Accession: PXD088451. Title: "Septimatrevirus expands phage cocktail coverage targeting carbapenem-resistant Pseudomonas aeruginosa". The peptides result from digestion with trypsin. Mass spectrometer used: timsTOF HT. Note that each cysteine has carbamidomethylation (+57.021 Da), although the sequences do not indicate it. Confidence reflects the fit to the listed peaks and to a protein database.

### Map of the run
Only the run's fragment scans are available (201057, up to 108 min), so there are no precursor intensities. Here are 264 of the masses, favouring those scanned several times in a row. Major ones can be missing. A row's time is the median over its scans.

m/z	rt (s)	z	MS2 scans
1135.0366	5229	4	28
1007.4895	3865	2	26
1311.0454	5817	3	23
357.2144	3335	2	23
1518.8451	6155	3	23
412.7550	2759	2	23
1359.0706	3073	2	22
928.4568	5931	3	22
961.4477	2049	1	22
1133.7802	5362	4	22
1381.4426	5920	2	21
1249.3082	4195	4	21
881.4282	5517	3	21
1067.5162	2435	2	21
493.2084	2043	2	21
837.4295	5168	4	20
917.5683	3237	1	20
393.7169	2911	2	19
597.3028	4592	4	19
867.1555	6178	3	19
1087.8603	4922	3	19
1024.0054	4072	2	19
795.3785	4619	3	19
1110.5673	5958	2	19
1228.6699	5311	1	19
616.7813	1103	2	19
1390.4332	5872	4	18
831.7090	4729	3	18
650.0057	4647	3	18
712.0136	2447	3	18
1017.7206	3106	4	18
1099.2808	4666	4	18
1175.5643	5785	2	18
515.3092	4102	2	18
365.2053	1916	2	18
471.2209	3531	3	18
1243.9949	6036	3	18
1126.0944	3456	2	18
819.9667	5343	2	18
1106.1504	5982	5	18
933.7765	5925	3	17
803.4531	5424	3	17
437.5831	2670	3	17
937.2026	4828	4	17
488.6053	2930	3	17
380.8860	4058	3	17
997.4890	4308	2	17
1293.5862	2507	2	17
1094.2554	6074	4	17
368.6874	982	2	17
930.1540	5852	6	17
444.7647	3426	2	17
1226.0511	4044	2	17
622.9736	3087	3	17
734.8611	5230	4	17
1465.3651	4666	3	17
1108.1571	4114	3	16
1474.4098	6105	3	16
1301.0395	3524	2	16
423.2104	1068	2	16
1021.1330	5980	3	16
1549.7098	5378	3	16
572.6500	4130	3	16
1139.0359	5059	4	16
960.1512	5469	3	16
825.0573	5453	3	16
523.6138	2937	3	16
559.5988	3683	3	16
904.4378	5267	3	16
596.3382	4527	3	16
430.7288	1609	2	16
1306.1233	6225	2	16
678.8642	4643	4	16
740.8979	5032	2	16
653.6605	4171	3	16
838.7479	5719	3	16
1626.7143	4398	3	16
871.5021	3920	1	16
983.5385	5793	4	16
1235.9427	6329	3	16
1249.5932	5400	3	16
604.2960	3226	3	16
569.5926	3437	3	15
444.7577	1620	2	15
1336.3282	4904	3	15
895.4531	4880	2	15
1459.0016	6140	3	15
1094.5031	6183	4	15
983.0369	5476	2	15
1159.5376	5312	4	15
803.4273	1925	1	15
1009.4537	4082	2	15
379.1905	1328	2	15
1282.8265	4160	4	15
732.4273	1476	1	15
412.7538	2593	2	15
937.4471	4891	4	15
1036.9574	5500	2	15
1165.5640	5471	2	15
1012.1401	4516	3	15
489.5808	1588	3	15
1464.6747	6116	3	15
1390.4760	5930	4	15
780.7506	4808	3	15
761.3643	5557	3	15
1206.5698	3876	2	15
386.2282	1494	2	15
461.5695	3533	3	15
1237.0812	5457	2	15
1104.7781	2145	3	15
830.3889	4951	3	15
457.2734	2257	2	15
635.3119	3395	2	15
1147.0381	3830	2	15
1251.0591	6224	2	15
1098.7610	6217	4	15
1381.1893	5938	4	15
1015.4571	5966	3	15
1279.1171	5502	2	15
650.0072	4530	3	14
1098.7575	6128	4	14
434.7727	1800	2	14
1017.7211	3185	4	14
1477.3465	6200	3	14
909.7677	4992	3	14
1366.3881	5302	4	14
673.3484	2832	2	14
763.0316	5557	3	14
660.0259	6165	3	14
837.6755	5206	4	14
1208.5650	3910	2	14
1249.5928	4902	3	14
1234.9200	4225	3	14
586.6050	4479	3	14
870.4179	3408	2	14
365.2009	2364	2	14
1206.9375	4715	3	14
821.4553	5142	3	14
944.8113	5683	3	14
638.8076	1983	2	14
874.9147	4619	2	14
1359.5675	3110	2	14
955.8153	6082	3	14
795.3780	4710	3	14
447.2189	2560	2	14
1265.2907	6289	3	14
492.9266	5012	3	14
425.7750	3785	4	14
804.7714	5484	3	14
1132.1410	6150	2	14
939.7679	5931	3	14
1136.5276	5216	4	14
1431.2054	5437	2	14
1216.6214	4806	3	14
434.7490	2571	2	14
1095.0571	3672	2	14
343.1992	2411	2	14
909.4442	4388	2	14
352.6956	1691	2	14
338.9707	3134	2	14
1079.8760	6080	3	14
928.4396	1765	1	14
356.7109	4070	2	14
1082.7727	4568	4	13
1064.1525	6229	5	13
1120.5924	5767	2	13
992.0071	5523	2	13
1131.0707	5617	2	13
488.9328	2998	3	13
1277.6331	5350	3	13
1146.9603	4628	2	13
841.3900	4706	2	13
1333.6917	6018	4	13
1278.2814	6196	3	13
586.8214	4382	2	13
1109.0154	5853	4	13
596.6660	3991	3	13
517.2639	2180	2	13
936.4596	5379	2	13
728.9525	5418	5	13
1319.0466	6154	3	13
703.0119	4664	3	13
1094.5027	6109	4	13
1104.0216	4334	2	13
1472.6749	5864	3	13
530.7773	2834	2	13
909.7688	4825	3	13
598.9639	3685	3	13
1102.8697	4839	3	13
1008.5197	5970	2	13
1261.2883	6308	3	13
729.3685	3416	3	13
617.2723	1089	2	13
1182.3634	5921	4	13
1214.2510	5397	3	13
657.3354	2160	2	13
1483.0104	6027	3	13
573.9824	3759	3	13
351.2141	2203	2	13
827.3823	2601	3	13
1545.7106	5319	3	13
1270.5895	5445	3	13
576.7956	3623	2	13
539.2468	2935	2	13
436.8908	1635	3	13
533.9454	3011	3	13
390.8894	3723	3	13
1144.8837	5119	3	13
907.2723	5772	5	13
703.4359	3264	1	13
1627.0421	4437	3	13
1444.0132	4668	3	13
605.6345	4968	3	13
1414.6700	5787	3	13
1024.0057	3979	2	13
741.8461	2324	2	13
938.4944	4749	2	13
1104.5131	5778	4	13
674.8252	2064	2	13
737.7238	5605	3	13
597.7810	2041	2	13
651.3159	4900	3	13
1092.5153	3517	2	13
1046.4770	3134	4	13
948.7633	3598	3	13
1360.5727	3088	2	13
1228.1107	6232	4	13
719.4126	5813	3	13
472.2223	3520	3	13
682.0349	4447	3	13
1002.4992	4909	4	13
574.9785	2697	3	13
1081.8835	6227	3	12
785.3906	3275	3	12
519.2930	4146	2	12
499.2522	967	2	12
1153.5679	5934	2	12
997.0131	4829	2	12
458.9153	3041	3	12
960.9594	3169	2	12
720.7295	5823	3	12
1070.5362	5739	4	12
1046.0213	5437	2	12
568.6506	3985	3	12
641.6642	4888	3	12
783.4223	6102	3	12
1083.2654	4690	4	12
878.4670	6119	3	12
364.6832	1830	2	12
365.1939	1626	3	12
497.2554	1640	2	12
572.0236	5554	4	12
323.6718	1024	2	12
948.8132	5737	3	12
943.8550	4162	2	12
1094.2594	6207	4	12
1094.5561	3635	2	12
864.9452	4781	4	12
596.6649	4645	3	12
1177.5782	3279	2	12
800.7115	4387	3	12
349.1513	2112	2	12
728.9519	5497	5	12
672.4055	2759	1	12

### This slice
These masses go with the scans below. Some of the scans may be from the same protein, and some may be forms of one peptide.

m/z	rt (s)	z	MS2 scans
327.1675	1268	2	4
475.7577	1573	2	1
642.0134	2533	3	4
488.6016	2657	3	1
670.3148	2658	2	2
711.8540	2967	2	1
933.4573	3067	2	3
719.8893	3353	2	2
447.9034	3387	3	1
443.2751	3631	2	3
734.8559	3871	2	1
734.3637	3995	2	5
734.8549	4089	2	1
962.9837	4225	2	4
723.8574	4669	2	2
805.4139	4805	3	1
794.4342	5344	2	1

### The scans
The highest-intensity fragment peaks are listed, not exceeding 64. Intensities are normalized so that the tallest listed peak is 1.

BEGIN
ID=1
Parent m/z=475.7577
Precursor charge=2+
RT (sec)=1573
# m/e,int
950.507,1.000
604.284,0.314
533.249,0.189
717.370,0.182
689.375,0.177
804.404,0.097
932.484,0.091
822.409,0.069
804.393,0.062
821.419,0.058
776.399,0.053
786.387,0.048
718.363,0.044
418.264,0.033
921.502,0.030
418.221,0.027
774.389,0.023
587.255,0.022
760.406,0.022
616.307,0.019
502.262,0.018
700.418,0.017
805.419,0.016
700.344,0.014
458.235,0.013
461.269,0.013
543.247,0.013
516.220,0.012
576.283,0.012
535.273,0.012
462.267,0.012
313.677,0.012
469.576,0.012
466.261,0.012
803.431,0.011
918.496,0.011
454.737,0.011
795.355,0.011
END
First choice: FRNDALSK (prob. 90%)
Assignments:
ion	m/z
b3	418.22
y4	418.26
b4-NH3	516.22
b4	533.25
b5-NH3	587.26
b5	604.28
a6	689.38
b6-NH3	700.34
b6	717.37
b7-H2O	786.39
y7	803.43
b7	804.40
prec	950.51

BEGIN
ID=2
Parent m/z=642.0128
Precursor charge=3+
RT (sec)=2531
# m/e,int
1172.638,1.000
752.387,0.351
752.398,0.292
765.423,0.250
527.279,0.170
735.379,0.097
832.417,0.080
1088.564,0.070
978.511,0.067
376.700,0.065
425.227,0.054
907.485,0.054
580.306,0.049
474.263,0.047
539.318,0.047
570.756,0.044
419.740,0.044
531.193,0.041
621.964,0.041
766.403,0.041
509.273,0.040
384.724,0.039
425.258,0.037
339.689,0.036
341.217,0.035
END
First choice: KAEPTPQPPAAAPEPTPPK (prob. 99%)
Assignments:
ion	m/z
y3	341.22
b7^2	376.70
b8^2	425.23
b10^2	509.27
b5	527.28
y5	539.32
b12^2	580.31
b7-NH3	735.38
b7	752.40
y7	765.42
b8-NH3	832.42
y9	907.49
y10	978.51
b11	1088.56
y12	1172.64

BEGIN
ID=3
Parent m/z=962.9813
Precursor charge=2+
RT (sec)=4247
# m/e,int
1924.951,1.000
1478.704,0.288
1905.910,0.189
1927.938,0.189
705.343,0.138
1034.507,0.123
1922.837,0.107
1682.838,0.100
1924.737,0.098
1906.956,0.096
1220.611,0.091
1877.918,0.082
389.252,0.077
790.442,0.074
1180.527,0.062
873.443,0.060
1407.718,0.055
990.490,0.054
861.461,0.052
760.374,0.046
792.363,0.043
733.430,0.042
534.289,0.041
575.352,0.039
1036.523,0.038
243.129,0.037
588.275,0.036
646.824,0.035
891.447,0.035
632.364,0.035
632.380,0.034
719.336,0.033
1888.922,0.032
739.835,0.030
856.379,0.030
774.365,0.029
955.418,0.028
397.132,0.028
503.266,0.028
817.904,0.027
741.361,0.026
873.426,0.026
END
First choice: LEFSEVSVDEGTGSVTIR (prob. 99%)
Assignments:
ion	m/z
b2	243.13
y3	389.25
y5	575.35
b5-H2O	588.28
y6	632.38
b6	705.34
y7	733.43
b7-H2O	774.37
y8	790.44
b7	792.36
b8-H2O	873.44
b8	891.45
y10	1034.51
y12	1220.61
y16	1682.84
prec	1924.95

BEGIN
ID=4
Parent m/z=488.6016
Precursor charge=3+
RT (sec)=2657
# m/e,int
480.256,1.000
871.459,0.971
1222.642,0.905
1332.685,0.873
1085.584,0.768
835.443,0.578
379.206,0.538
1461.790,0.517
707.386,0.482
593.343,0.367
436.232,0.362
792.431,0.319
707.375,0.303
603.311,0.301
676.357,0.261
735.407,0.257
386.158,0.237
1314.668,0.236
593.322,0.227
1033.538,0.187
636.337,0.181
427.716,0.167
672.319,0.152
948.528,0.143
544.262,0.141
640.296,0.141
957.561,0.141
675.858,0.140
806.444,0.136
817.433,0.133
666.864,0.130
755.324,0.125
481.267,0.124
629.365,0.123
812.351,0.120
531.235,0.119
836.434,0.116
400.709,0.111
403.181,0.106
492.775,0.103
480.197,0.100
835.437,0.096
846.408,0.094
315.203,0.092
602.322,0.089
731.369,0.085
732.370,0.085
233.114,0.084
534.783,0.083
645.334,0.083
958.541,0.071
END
First choice: IQHHLQNLTFGR (prob. 99%)
Assignments:
ion	m/z
b3	379.21
b7-NH3^2	427.72
b7^2	436.23
y4	480.26
b8^2	492.78
b9-NH3^2	534.78
y5	593.34
y10-NH3^2	603.31
b11-H2O^2	636.34
b11^2	645.33
y11^2	675.86
y6	707.39
y7-H2O	817.43
y7	835.44
b7	871.46
y8	948.53
b9	1085.58
y10	1222.64
y11-H2O	1332.69

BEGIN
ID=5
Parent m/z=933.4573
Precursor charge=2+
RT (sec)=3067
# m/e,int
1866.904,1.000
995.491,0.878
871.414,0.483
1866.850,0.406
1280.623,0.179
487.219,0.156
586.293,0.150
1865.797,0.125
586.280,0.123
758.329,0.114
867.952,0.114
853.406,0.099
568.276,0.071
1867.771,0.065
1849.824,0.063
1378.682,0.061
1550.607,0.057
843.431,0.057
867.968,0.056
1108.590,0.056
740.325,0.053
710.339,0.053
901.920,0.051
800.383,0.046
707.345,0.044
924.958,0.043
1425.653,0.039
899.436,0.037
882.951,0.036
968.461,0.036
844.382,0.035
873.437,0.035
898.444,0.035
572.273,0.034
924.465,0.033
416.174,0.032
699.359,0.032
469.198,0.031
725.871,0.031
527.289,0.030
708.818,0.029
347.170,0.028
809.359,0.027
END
First choice: DTGAAAVGDIPPPGSAAADRG (prob. 90%)
Assignments:
ion	m/z
y3	347.17
b5	416.17
b6-H2O	469.20
b6	487.22
b7-H2O	568.28
b7	586.28
y16^2	725.87
b9-H2O	740.33
b9	758.33
b10-H2O	853.41
b10	871.41
y10	898.44
prec-H2O^2	924.47
prec-NH3^2	924.96
b11	968.46
y11	995.49
y12	1108.59
y14	1280.62

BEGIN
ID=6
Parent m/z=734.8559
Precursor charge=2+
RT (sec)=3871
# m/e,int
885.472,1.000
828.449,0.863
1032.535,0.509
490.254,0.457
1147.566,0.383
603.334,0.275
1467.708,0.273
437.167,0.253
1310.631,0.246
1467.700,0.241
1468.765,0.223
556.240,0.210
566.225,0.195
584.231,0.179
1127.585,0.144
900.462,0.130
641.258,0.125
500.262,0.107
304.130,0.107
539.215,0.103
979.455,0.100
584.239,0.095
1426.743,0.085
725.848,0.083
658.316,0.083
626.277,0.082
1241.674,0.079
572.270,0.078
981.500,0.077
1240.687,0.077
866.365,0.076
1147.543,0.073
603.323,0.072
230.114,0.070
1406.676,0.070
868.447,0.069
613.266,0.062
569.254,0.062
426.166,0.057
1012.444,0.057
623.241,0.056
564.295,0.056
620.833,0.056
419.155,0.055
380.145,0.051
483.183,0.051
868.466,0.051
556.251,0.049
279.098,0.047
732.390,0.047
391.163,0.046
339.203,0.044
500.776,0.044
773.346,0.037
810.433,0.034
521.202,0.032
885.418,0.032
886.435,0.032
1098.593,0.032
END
First choice: GTYDFGPQLN[Deamidated]DLK (prob. 90%)
Assignments:
ion	m/z
internal YD	279.10
b3-H2O	304.13
internal PQL	339.20
internal TYD	380.15
b4-H2O	419.16
internal YDF	426.17
b4	437.17
y4	490.25
a5	556.24
b5-H2O	566.23
b5	584.24
y5	603.33
a6	613.27
b6-H2O	623.24
b6	641.26
prec-H2O^2	725.85
y7-H2O	810.43
y7	828.45
b8	866.37
y8-NH3	868.45
y8	885.47
b9	979.46
y9	1032.54
y10	1147.57
y11	1310.63

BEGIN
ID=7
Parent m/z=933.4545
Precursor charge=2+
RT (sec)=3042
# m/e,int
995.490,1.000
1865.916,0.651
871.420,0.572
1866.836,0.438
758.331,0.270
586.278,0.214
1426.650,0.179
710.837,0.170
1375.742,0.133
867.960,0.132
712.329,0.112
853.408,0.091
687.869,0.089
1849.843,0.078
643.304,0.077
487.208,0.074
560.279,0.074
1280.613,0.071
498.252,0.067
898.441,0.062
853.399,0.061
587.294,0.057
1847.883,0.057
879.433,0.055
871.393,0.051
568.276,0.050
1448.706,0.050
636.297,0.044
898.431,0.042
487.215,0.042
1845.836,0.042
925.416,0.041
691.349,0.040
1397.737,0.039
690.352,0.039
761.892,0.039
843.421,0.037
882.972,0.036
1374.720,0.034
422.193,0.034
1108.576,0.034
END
Same precursor as scan 5 and at about the same time. The peaks in common include that scan's b6, b7, b9, b10, y10, y11, y12 and y14.
First choice: DTGAAAVGDIPPPGSAAADRG (prob. 90%)
Assignments:
ion	m/z
b6	487.22
y11^2	498.25
y6	560.28
b7-H2O	568.28
b7	586.28
b8	643.30
y15^2	690.35
b9	758.33
a10	843.42
b10-H2O	853.41
b10	871.42
y10	898.44
y11	995.49
y12	1108.58
y14	1280.61
b17	1448.71

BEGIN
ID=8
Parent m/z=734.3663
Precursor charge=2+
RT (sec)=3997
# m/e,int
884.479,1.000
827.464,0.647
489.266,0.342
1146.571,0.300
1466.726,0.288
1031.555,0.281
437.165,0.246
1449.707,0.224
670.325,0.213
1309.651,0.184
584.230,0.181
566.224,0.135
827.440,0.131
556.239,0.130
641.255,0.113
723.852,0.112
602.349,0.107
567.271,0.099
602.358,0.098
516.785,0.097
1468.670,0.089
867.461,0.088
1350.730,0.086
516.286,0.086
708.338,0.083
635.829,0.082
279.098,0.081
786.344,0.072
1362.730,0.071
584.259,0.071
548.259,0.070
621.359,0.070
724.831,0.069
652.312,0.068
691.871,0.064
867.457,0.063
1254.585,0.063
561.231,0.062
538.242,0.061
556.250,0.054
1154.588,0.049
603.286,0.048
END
Relative to scan 6, this peptide measures about 0.98 Da lighter. Shared peaks include that scan's b4, b5 and b6. Shifted by that mass: that scan's y4 to 489.27, y5 to 602.35, y7 to 827.46, y8 to 884.48, y9 to 1031.56.
First choice: GTYDFGPQLNDLK (prob. 99%)
Assignments:
ion	m/z
internal YD	279.10
b4	437.17
y4	489.27
y9^2	516.29
y9^2 iso1	516.79
a5	556.24
b5-H2O	566.22
b5	584.23
y5	602.35
b6	641.26
y7	827.46
y8-NH3	867.46
y8	884.48
y9	1031.56
y10	1146.57
y11	1309.65

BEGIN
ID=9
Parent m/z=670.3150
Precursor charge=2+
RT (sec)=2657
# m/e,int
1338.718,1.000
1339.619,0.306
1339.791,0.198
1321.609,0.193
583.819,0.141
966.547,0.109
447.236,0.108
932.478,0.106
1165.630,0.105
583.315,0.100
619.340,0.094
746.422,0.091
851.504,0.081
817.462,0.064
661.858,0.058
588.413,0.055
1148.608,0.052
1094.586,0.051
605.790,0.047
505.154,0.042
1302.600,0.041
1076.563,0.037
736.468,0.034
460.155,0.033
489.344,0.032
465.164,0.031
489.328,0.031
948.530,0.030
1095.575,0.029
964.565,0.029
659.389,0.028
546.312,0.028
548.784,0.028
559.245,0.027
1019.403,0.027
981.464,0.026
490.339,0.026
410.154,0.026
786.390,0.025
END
First choice: EDYDASLVYHK (prob. 90%)
Assignments:
ion	m/z
y3	447.24
b4-H2O	505.15
y4	546.31
y10^2	605.79
y5	659.39
y6	746.42
y7	817.46
y8	932.48
prec	1339.62

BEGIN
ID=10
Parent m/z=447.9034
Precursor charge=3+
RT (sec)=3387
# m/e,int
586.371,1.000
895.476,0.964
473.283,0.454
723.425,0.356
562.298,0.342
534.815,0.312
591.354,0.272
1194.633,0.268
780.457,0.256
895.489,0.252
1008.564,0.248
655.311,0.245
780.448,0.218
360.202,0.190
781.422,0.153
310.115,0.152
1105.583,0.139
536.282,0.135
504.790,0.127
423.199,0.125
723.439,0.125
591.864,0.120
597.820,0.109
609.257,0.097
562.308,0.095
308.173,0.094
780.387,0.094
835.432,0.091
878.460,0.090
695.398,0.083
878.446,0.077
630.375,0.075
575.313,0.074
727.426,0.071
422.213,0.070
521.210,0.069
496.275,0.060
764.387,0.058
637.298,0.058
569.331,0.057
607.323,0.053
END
First choice: FADLN[Deamidated]GHLIANR (prob. 95%)
Assignments:
ion	m/z
internal GHL	308.17
internal N[Deamidated]GH	310.12
y3	360.20
internal LN[Deamidated]GH	423.20
y4	473.28
y9-NH3^2	496.28
y9^2	504.79
y10^2	562.30
y5-NH3	569.33
y5	586.37
y11^2	597.82
y6	723.43
y7	780.45
y8-NH3	878.45
y8	895.48
y9	1008.56
y10-H2O	1105.58
y11	1194.63

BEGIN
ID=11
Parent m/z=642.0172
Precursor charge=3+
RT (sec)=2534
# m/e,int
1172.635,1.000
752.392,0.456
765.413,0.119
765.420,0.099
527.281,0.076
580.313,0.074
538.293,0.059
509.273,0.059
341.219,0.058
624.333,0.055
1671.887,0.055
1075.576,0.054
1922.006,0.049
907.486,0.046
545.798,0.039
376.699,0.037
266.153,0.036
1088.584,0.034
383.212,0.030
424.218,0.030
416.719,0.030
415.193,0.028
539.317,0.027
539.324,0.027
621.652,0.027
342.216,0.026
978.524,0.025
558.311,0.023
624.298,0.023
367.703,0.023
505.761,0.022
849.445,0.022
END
Same precursor as scan 2 and at about the same time. The peaks in common include scan 2's b10^2, b12^2, y3, y5, y7, y9, y10 and y12.
First choice: KAEPTPQPPAAAPEPTPPK (prob. 99%)
Assignments:
ion	m/z
y3	341.22
b7^2	376.70
y7^2	383.21
internal PTPQ	424.22
b10^2	509.27
b5	527.28
y11^2	538.29
y5	539.32
b12^2	580.31
b6	624.33
b7	752.39
y7	765.41
b8	849.45
y9	907.49
y10	978.52
y11	1075.58
y12	1172.64

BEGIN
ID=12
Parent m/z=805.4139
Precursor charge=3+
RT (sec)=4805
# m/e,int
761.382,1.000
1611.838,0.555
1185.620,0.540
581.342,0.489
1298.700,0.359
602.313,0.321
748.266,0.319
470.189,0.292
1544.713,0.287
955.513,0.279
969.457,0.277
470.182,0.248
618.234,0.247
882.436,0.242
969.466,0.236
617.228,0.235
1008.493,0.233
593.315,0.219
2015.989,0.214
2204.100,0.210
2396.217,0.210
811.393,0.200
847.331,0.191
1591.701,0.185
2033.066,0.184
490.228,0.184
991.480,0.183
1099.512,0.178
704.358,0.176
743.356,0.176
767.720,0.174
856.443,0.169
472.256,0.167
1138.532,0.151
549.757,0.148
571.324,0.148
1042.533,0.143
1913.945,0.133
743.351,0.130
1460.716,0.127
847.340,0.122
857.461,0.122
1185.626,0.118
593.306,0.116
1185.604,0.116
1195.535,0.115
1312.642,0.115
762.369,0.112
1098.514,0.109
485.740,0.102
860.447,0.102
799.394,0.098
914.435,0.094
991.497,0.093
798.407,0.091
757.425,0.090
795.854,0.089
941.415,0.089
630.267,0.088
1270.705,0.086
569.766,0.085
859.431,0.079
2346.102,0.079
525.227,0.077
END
First choice: LPSTTNEIVFTIESADDPSIHK (prob. 99%)
Assignments:
ion	m/z
y10^2	549.76
y5	581.34
b7	743.36
y21^3	767.72
prec-H2O^3	799.39
y7	811.39
b8	856.44
y8	882.44
b9	955.51
y9	969.47
y18^2	1008.49
y10	1098.51
b11-H2O	1185.62
b12-H2O	1298.70
y12	1312.64
y18	2015.99
y20	2204.10

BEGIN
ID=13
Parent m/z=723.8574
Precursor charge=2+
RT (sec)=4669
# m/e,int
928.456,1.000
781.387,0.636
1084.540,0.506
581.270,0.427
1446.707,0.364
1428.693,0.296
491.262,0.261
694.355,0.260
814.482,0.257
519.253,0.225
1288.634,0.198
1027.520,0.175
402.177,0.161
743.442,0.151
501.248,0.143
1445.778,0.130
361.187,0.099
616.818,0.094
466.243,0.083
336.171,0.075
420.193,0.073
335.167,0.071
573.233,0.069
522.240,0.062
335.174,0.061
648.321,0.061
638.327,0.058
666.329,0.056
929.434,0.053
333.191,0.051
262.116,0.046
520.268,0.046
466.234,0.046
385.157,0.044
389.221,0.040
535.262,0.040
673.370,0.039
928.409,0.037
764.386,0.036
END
First choice: SAGFGVFSLN[Deamidated]GAYR (prob. 98%)
Assignments:
ion	m/z
internal GFGV	361.19
b5-H2O	402.18
b5	420.19
y4	466.24
a6	491.26
b6-H2O	501.25
b6	519.25
y5	581.27
a7	638.33
b7-H2O	648.32
b7	666.33
y6	694.36
y7	781.39
y8	928.46
y9	1027.52
y10	1084.54
y12	1288.63
prec	1446.71

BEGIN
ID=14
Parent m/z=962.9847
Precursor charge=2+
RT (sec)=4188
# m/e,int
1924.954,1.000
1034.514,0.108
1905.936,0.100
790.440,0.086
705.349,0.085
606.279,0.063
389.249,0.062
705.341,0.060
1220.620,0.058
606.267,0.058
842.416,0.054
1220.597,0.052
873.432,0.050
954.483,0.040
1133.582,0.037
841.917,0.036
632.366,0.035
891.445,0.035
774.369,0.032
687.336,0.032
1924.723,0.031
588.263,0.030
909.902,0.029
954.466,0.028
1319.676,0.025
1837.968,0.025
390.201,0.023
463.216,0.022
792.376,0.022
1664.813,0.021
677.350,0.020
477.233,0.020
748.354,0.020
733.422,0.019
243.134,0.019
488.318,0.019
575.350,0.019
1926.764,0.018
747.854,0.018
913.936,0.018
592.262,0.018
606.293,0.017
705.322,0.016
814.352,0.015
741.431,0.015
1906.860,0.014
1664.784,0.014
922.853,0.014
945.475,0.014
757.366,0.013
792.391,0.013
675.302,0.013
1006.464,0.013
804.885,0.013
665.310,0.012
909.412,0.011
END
The same precursor as scan 3. Recurring here: scan 3's b8, y3, y5, y6, y7, y8, y10 and y12.
First choice: LEFSEVSVDEGTGSVTIR (prob. 99%)
Assignments:
ion	m/z
b2	243.13
y3	389.25
b3	390.20
internal FSEV	463.22
b4	477.23
y4	488.32
y5	575.35
b5-H2O	588.26
b5	606.28
y6	632.37
a6	677.35
b6-H2O	687.34
b6	705.35
y7	733.42
b7-H2O	774.37
y8	790.44
b7	792.38
y16^2	841.92
y16^2 iso1	842.42
b8-H2O	873.43
b8	891.45
prec-NH3^2	954.47
b9	1006.46
y10	1034.51
y11	1133.58
y12	1220.62
y13	1319.68
y16-H2O	1664.81
prec	1924.95

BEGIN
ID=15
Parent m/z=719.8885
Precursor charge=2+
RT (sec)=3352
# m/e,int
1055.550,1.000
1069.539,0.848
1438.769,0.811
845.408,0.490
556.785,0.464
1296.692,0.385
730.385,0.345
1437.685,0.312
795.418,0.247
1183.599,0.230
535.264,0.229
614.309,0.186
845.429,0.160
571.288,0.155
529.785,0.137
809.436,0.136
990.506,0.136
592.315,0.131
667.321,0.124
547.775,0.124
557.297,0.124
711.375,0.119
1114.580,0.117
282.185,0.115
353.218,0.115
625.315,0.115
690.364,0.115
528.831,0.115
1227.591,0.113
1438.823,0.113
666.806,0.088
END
First choice: AALAGPIDGELQQR (prob. 90%)
Assignments:
ion	m/z
y10-H2O^2	547.78
y10^2	556.79
y11^2	592.32
internal PIDGEL	625.32
prec-NH3^2	711.38
y6	730.39
y7	845.41
b11-H2O	990.51
y9	1055.55
y11	1183.60
y12	1296.69
prec	1438.77

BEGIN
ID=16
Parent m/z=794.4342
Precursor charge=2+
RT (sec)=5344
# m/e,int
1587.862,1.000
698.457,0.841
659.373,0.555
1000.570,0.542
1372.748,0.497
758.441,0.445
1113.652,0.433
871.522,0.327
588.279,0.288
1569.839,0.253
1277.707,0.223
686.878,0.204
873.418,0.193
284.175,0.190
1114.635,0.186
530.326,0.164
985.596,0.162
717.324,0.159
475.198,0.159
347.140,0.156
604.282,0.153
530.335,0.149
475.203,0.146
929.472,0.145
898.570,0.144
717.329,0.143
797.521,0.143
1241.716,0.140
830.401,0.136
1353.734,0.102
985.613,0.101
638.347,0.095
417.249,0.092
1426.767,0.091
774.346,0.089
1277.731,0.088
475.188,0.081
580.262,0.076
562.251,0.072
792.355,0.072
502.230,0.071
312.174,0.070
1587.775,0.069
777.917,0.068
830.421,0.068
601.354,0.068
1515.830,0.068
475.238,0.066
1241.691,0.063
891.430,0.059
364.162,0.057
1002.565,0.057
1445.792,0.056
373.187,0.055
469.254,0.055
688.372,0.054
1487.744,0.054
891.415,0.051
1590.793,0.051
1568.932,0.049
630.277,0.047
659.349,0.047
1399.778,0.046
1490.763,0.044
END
First choice: SQMQLELVEIIER (prob. 90%)
Assignments:
ion	m/z
b3	347.14
internal MQL	373.19
y3	417.25
b4	475.20
internal MQLE	502.23
y4	530.33
b5	588.28
y5	659.37
y11^2	686.88
b6	717.32
y6	758.44
b7	830.40
y7	871.52
b8	929.47
y8	1000.57
y9	1113.65
y10	1241.72
y11	1372.75

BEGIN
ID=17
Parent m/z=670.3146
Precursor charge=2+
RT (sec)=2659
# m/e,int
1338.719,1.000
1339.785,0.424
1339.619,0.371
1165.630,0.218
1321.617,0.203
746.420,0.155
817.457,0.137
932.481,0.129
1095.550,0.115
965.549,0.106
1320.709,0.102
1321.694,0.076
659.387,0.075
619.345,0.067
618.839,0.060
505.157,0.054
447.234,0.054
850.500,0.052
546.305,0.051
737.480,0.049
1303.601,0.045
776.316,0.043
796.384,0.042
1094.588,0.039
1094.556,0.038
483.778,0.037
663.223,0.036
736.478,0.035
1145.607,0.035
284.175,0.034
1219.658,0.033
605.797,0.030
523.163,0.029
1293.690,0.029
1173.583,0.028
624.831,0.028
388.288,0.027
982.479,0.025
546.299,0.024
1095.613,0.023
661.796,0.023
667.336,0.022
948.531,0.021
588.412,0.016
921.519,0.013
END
The same precursor as scan 9 and at about the same time. The peaks in common include that scan's y3, y4, y5, y6, y7, y8 and y10^2.
First choice: EDYDASLVYHK (prob. 99%)
Assignments:
ion	m/z
y2	284.18
y3	447.23
b4-H2O	505.16
b4	523.16
y4	546.31
y10^2	605.80
y5	659.39
prec-NH3^2	661.80
b6-H2O	663.22
y6	746.42
b7-H2O	776.32
y7	817.46
y8	932.48
y9	1095.55
prec	1339.62

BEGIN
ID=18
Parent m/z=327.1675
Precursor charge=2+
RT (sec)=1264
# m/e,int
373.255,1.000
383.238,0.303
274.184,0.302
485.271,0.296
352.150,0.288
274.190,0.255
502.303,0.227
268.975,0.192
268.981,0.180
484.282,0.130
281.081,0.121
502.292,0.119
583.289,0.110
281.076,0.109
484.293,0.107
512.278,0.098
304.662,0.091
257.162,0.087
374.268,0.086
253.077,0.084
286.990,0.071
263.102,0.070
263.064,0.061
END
First choice: unassigned

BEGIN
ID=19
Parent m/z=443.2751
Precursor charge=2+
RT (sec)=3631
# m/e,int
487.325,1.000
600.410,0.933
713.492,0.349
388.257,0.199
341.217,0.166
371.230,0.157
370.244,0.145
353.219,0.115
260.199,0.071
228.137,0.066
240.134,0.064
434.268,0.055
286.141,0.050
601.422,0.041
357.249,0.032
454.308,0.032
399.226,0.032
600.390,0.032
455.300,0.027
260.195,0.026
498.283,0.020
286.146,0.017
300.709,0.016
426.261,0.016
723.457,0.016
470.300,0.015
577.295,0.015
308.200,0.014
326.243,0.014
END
First choice: GDLLVQLK (prob. 99%)
Assignments:
ion	m/z
y2	260.20
b3	286.14
y5^2	300.71
internal LLV	326.24
internal LVQ	341.22
y6^2	357.25
y3-H2O	370.24
y3-NH3	371.23
y3	388.26
b4	399.23
prec-H2O^2	434.27
y4-NH3	470.30
y4	487.33
y5	600.41
y6	713.49

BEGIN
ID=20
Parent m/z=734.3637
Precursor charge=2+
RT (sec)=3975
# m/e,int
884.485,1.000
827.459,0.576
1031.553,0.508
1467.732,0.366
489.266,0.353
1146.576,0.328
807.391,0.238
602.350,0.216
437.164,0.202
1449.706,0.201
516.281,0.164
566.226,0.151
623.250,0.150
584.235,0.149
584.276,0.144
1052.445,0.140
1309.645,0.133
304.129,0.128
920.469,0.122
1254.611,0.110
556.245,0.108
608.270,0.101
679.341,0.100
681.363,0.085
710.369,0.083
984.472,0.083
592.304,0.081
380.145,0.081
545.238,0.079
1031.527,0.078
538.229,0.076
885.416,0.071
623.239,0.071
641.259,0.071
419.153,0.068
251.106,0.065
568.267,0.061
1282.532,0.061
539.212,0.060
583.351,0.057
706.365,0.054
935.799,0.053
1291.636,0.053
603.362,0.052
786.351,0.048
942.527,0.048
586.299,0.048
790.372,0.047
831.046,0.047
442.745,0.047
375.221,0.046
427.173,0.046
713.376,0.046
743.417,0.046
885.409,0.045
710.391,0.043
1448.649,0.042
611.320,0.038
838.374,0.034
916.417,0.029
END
The same precursor as scan 8 and at about the same time. Recurring here: that scan's y4, y5, y7, y8, y9, y9^2, y10 and y11.
First choice: GTYDFGPQLNDLK (prob. 99%)
Assignments:
ion	m/z
b3-H2O	304.13
y3	375.22
internal TYD	380.15
b4-H2O	419.15
b4	437.16
y8^2	442.75
y4	489.27
y9^2	516.28
b5-H2O	566.23
b5	584.24
y5	602.35
b6-H2O	623.25
b6	641.26
y6-NH3	713.38
y7	827.46
y8	884.49
y9	1031.55
y10	1146.58
y11-H2O	1291.64
y11	1309.65

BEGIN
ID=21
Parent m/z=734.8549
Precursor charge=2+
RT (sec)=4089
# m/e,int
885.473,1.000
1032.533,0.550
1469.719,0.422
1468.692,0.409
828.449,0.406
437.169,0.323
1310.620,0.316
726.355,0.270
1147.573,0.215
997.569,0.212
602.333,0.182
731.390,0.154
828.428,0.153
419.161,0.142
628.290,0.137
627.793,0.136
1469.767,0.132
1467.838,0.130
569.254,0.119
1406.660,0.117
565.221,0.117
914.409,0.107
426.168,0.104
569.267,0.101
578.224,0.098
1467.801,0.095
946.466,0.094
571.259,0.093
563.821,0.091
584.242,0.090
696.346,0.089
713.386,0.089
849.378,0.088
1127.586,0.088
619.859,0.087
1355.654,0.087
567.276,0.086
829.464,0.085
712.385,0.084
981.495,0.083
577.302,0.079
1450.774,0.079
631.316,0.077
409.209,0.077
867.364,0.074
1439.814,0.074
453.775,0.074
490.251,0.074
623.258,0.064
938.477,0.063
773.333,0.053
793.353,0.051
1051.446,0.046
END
Same precursor as scan 6, but 4 min later. Shared peaks include scan 6's b4, b5, y4, y7, y8, y9, y10 and y11.
First choice: GTYDFGPQLN[Deamidated]DLK (prob. 90%)
Assignments:
ion	m/z
b4-H2O	419.16
internal YDF	426.17
b4	437.17
y4	490.25
b5	584.24
b6-H2O	623.26
y6-H2O	713.39
y6	731.39
y7	828.45
y8	885.47
y9	1032.53
y10	1147.57
y11	1310.62
prec	1468.69

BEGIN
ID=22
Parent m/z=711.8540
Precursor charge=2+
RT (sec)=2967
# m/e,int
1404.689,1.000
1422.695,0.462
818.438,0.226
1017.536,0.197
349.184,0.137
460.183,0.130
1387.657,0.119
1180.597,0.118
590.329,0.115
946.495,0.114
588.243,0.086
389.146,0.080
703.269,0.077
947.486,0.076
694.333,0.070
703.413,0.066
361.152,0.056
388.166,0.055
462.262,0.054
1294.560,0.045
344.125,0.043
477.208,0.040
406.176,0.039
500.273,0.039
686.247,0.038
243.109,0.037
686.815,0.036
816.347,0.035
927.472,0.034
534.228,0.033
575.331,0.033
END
First choice: QNYAQDLQISSR (prob. 99%)
Assignments:
ion	m/z
b2	243.11
y3	349.18
b3-H2O	388.17
b3-NH3	389.15
b3	406.18
b4-NH3	460.18
y4	462.26
b4	477.21
b5-NH3	588.24
y5	590.33
b6-NH3	703.27
y6	703.41
b7-NH3	816.35
y7	818.44
y8	946.50
y9	1017.54
y10	1180.60
prec	1422.70

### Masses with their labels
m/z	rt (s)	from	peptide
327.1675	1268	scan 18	unlabelled
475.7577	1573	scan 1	FRNDALSK
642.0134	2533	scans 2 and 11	KAEPTPQPPAAAPEPTPPK
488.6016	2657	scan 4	IQHHLQNLTFGR
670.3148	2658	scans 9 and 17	EDYDASLVYHK
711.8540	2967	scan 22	QNYAQDLQISSR
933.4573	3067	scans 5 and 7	DTGAAAVGDIPPPGSAAADRG
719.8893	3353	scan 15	AALAGPIDGELQQR
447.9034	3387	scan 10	FADLN[Deamidated]GHLIANR
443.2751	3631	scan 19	GDLLVQLK
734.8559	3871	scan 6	GTYDFGPQLN[Deamidated]DLK
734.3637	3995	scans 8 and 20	GTYDFGPQLNDLK
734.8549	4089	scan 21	GTYDFGPQLN[Deamidated]DLK
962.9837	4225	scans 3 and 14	LEFSEVSVDEGTGSVTIR
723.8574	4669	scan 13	SAGFGVFSLN[Deamidated]GAYR
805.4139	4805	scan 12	LPSTTNEIVFTIESADDPSIHK
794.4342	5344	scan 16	SQMQLELVEIIER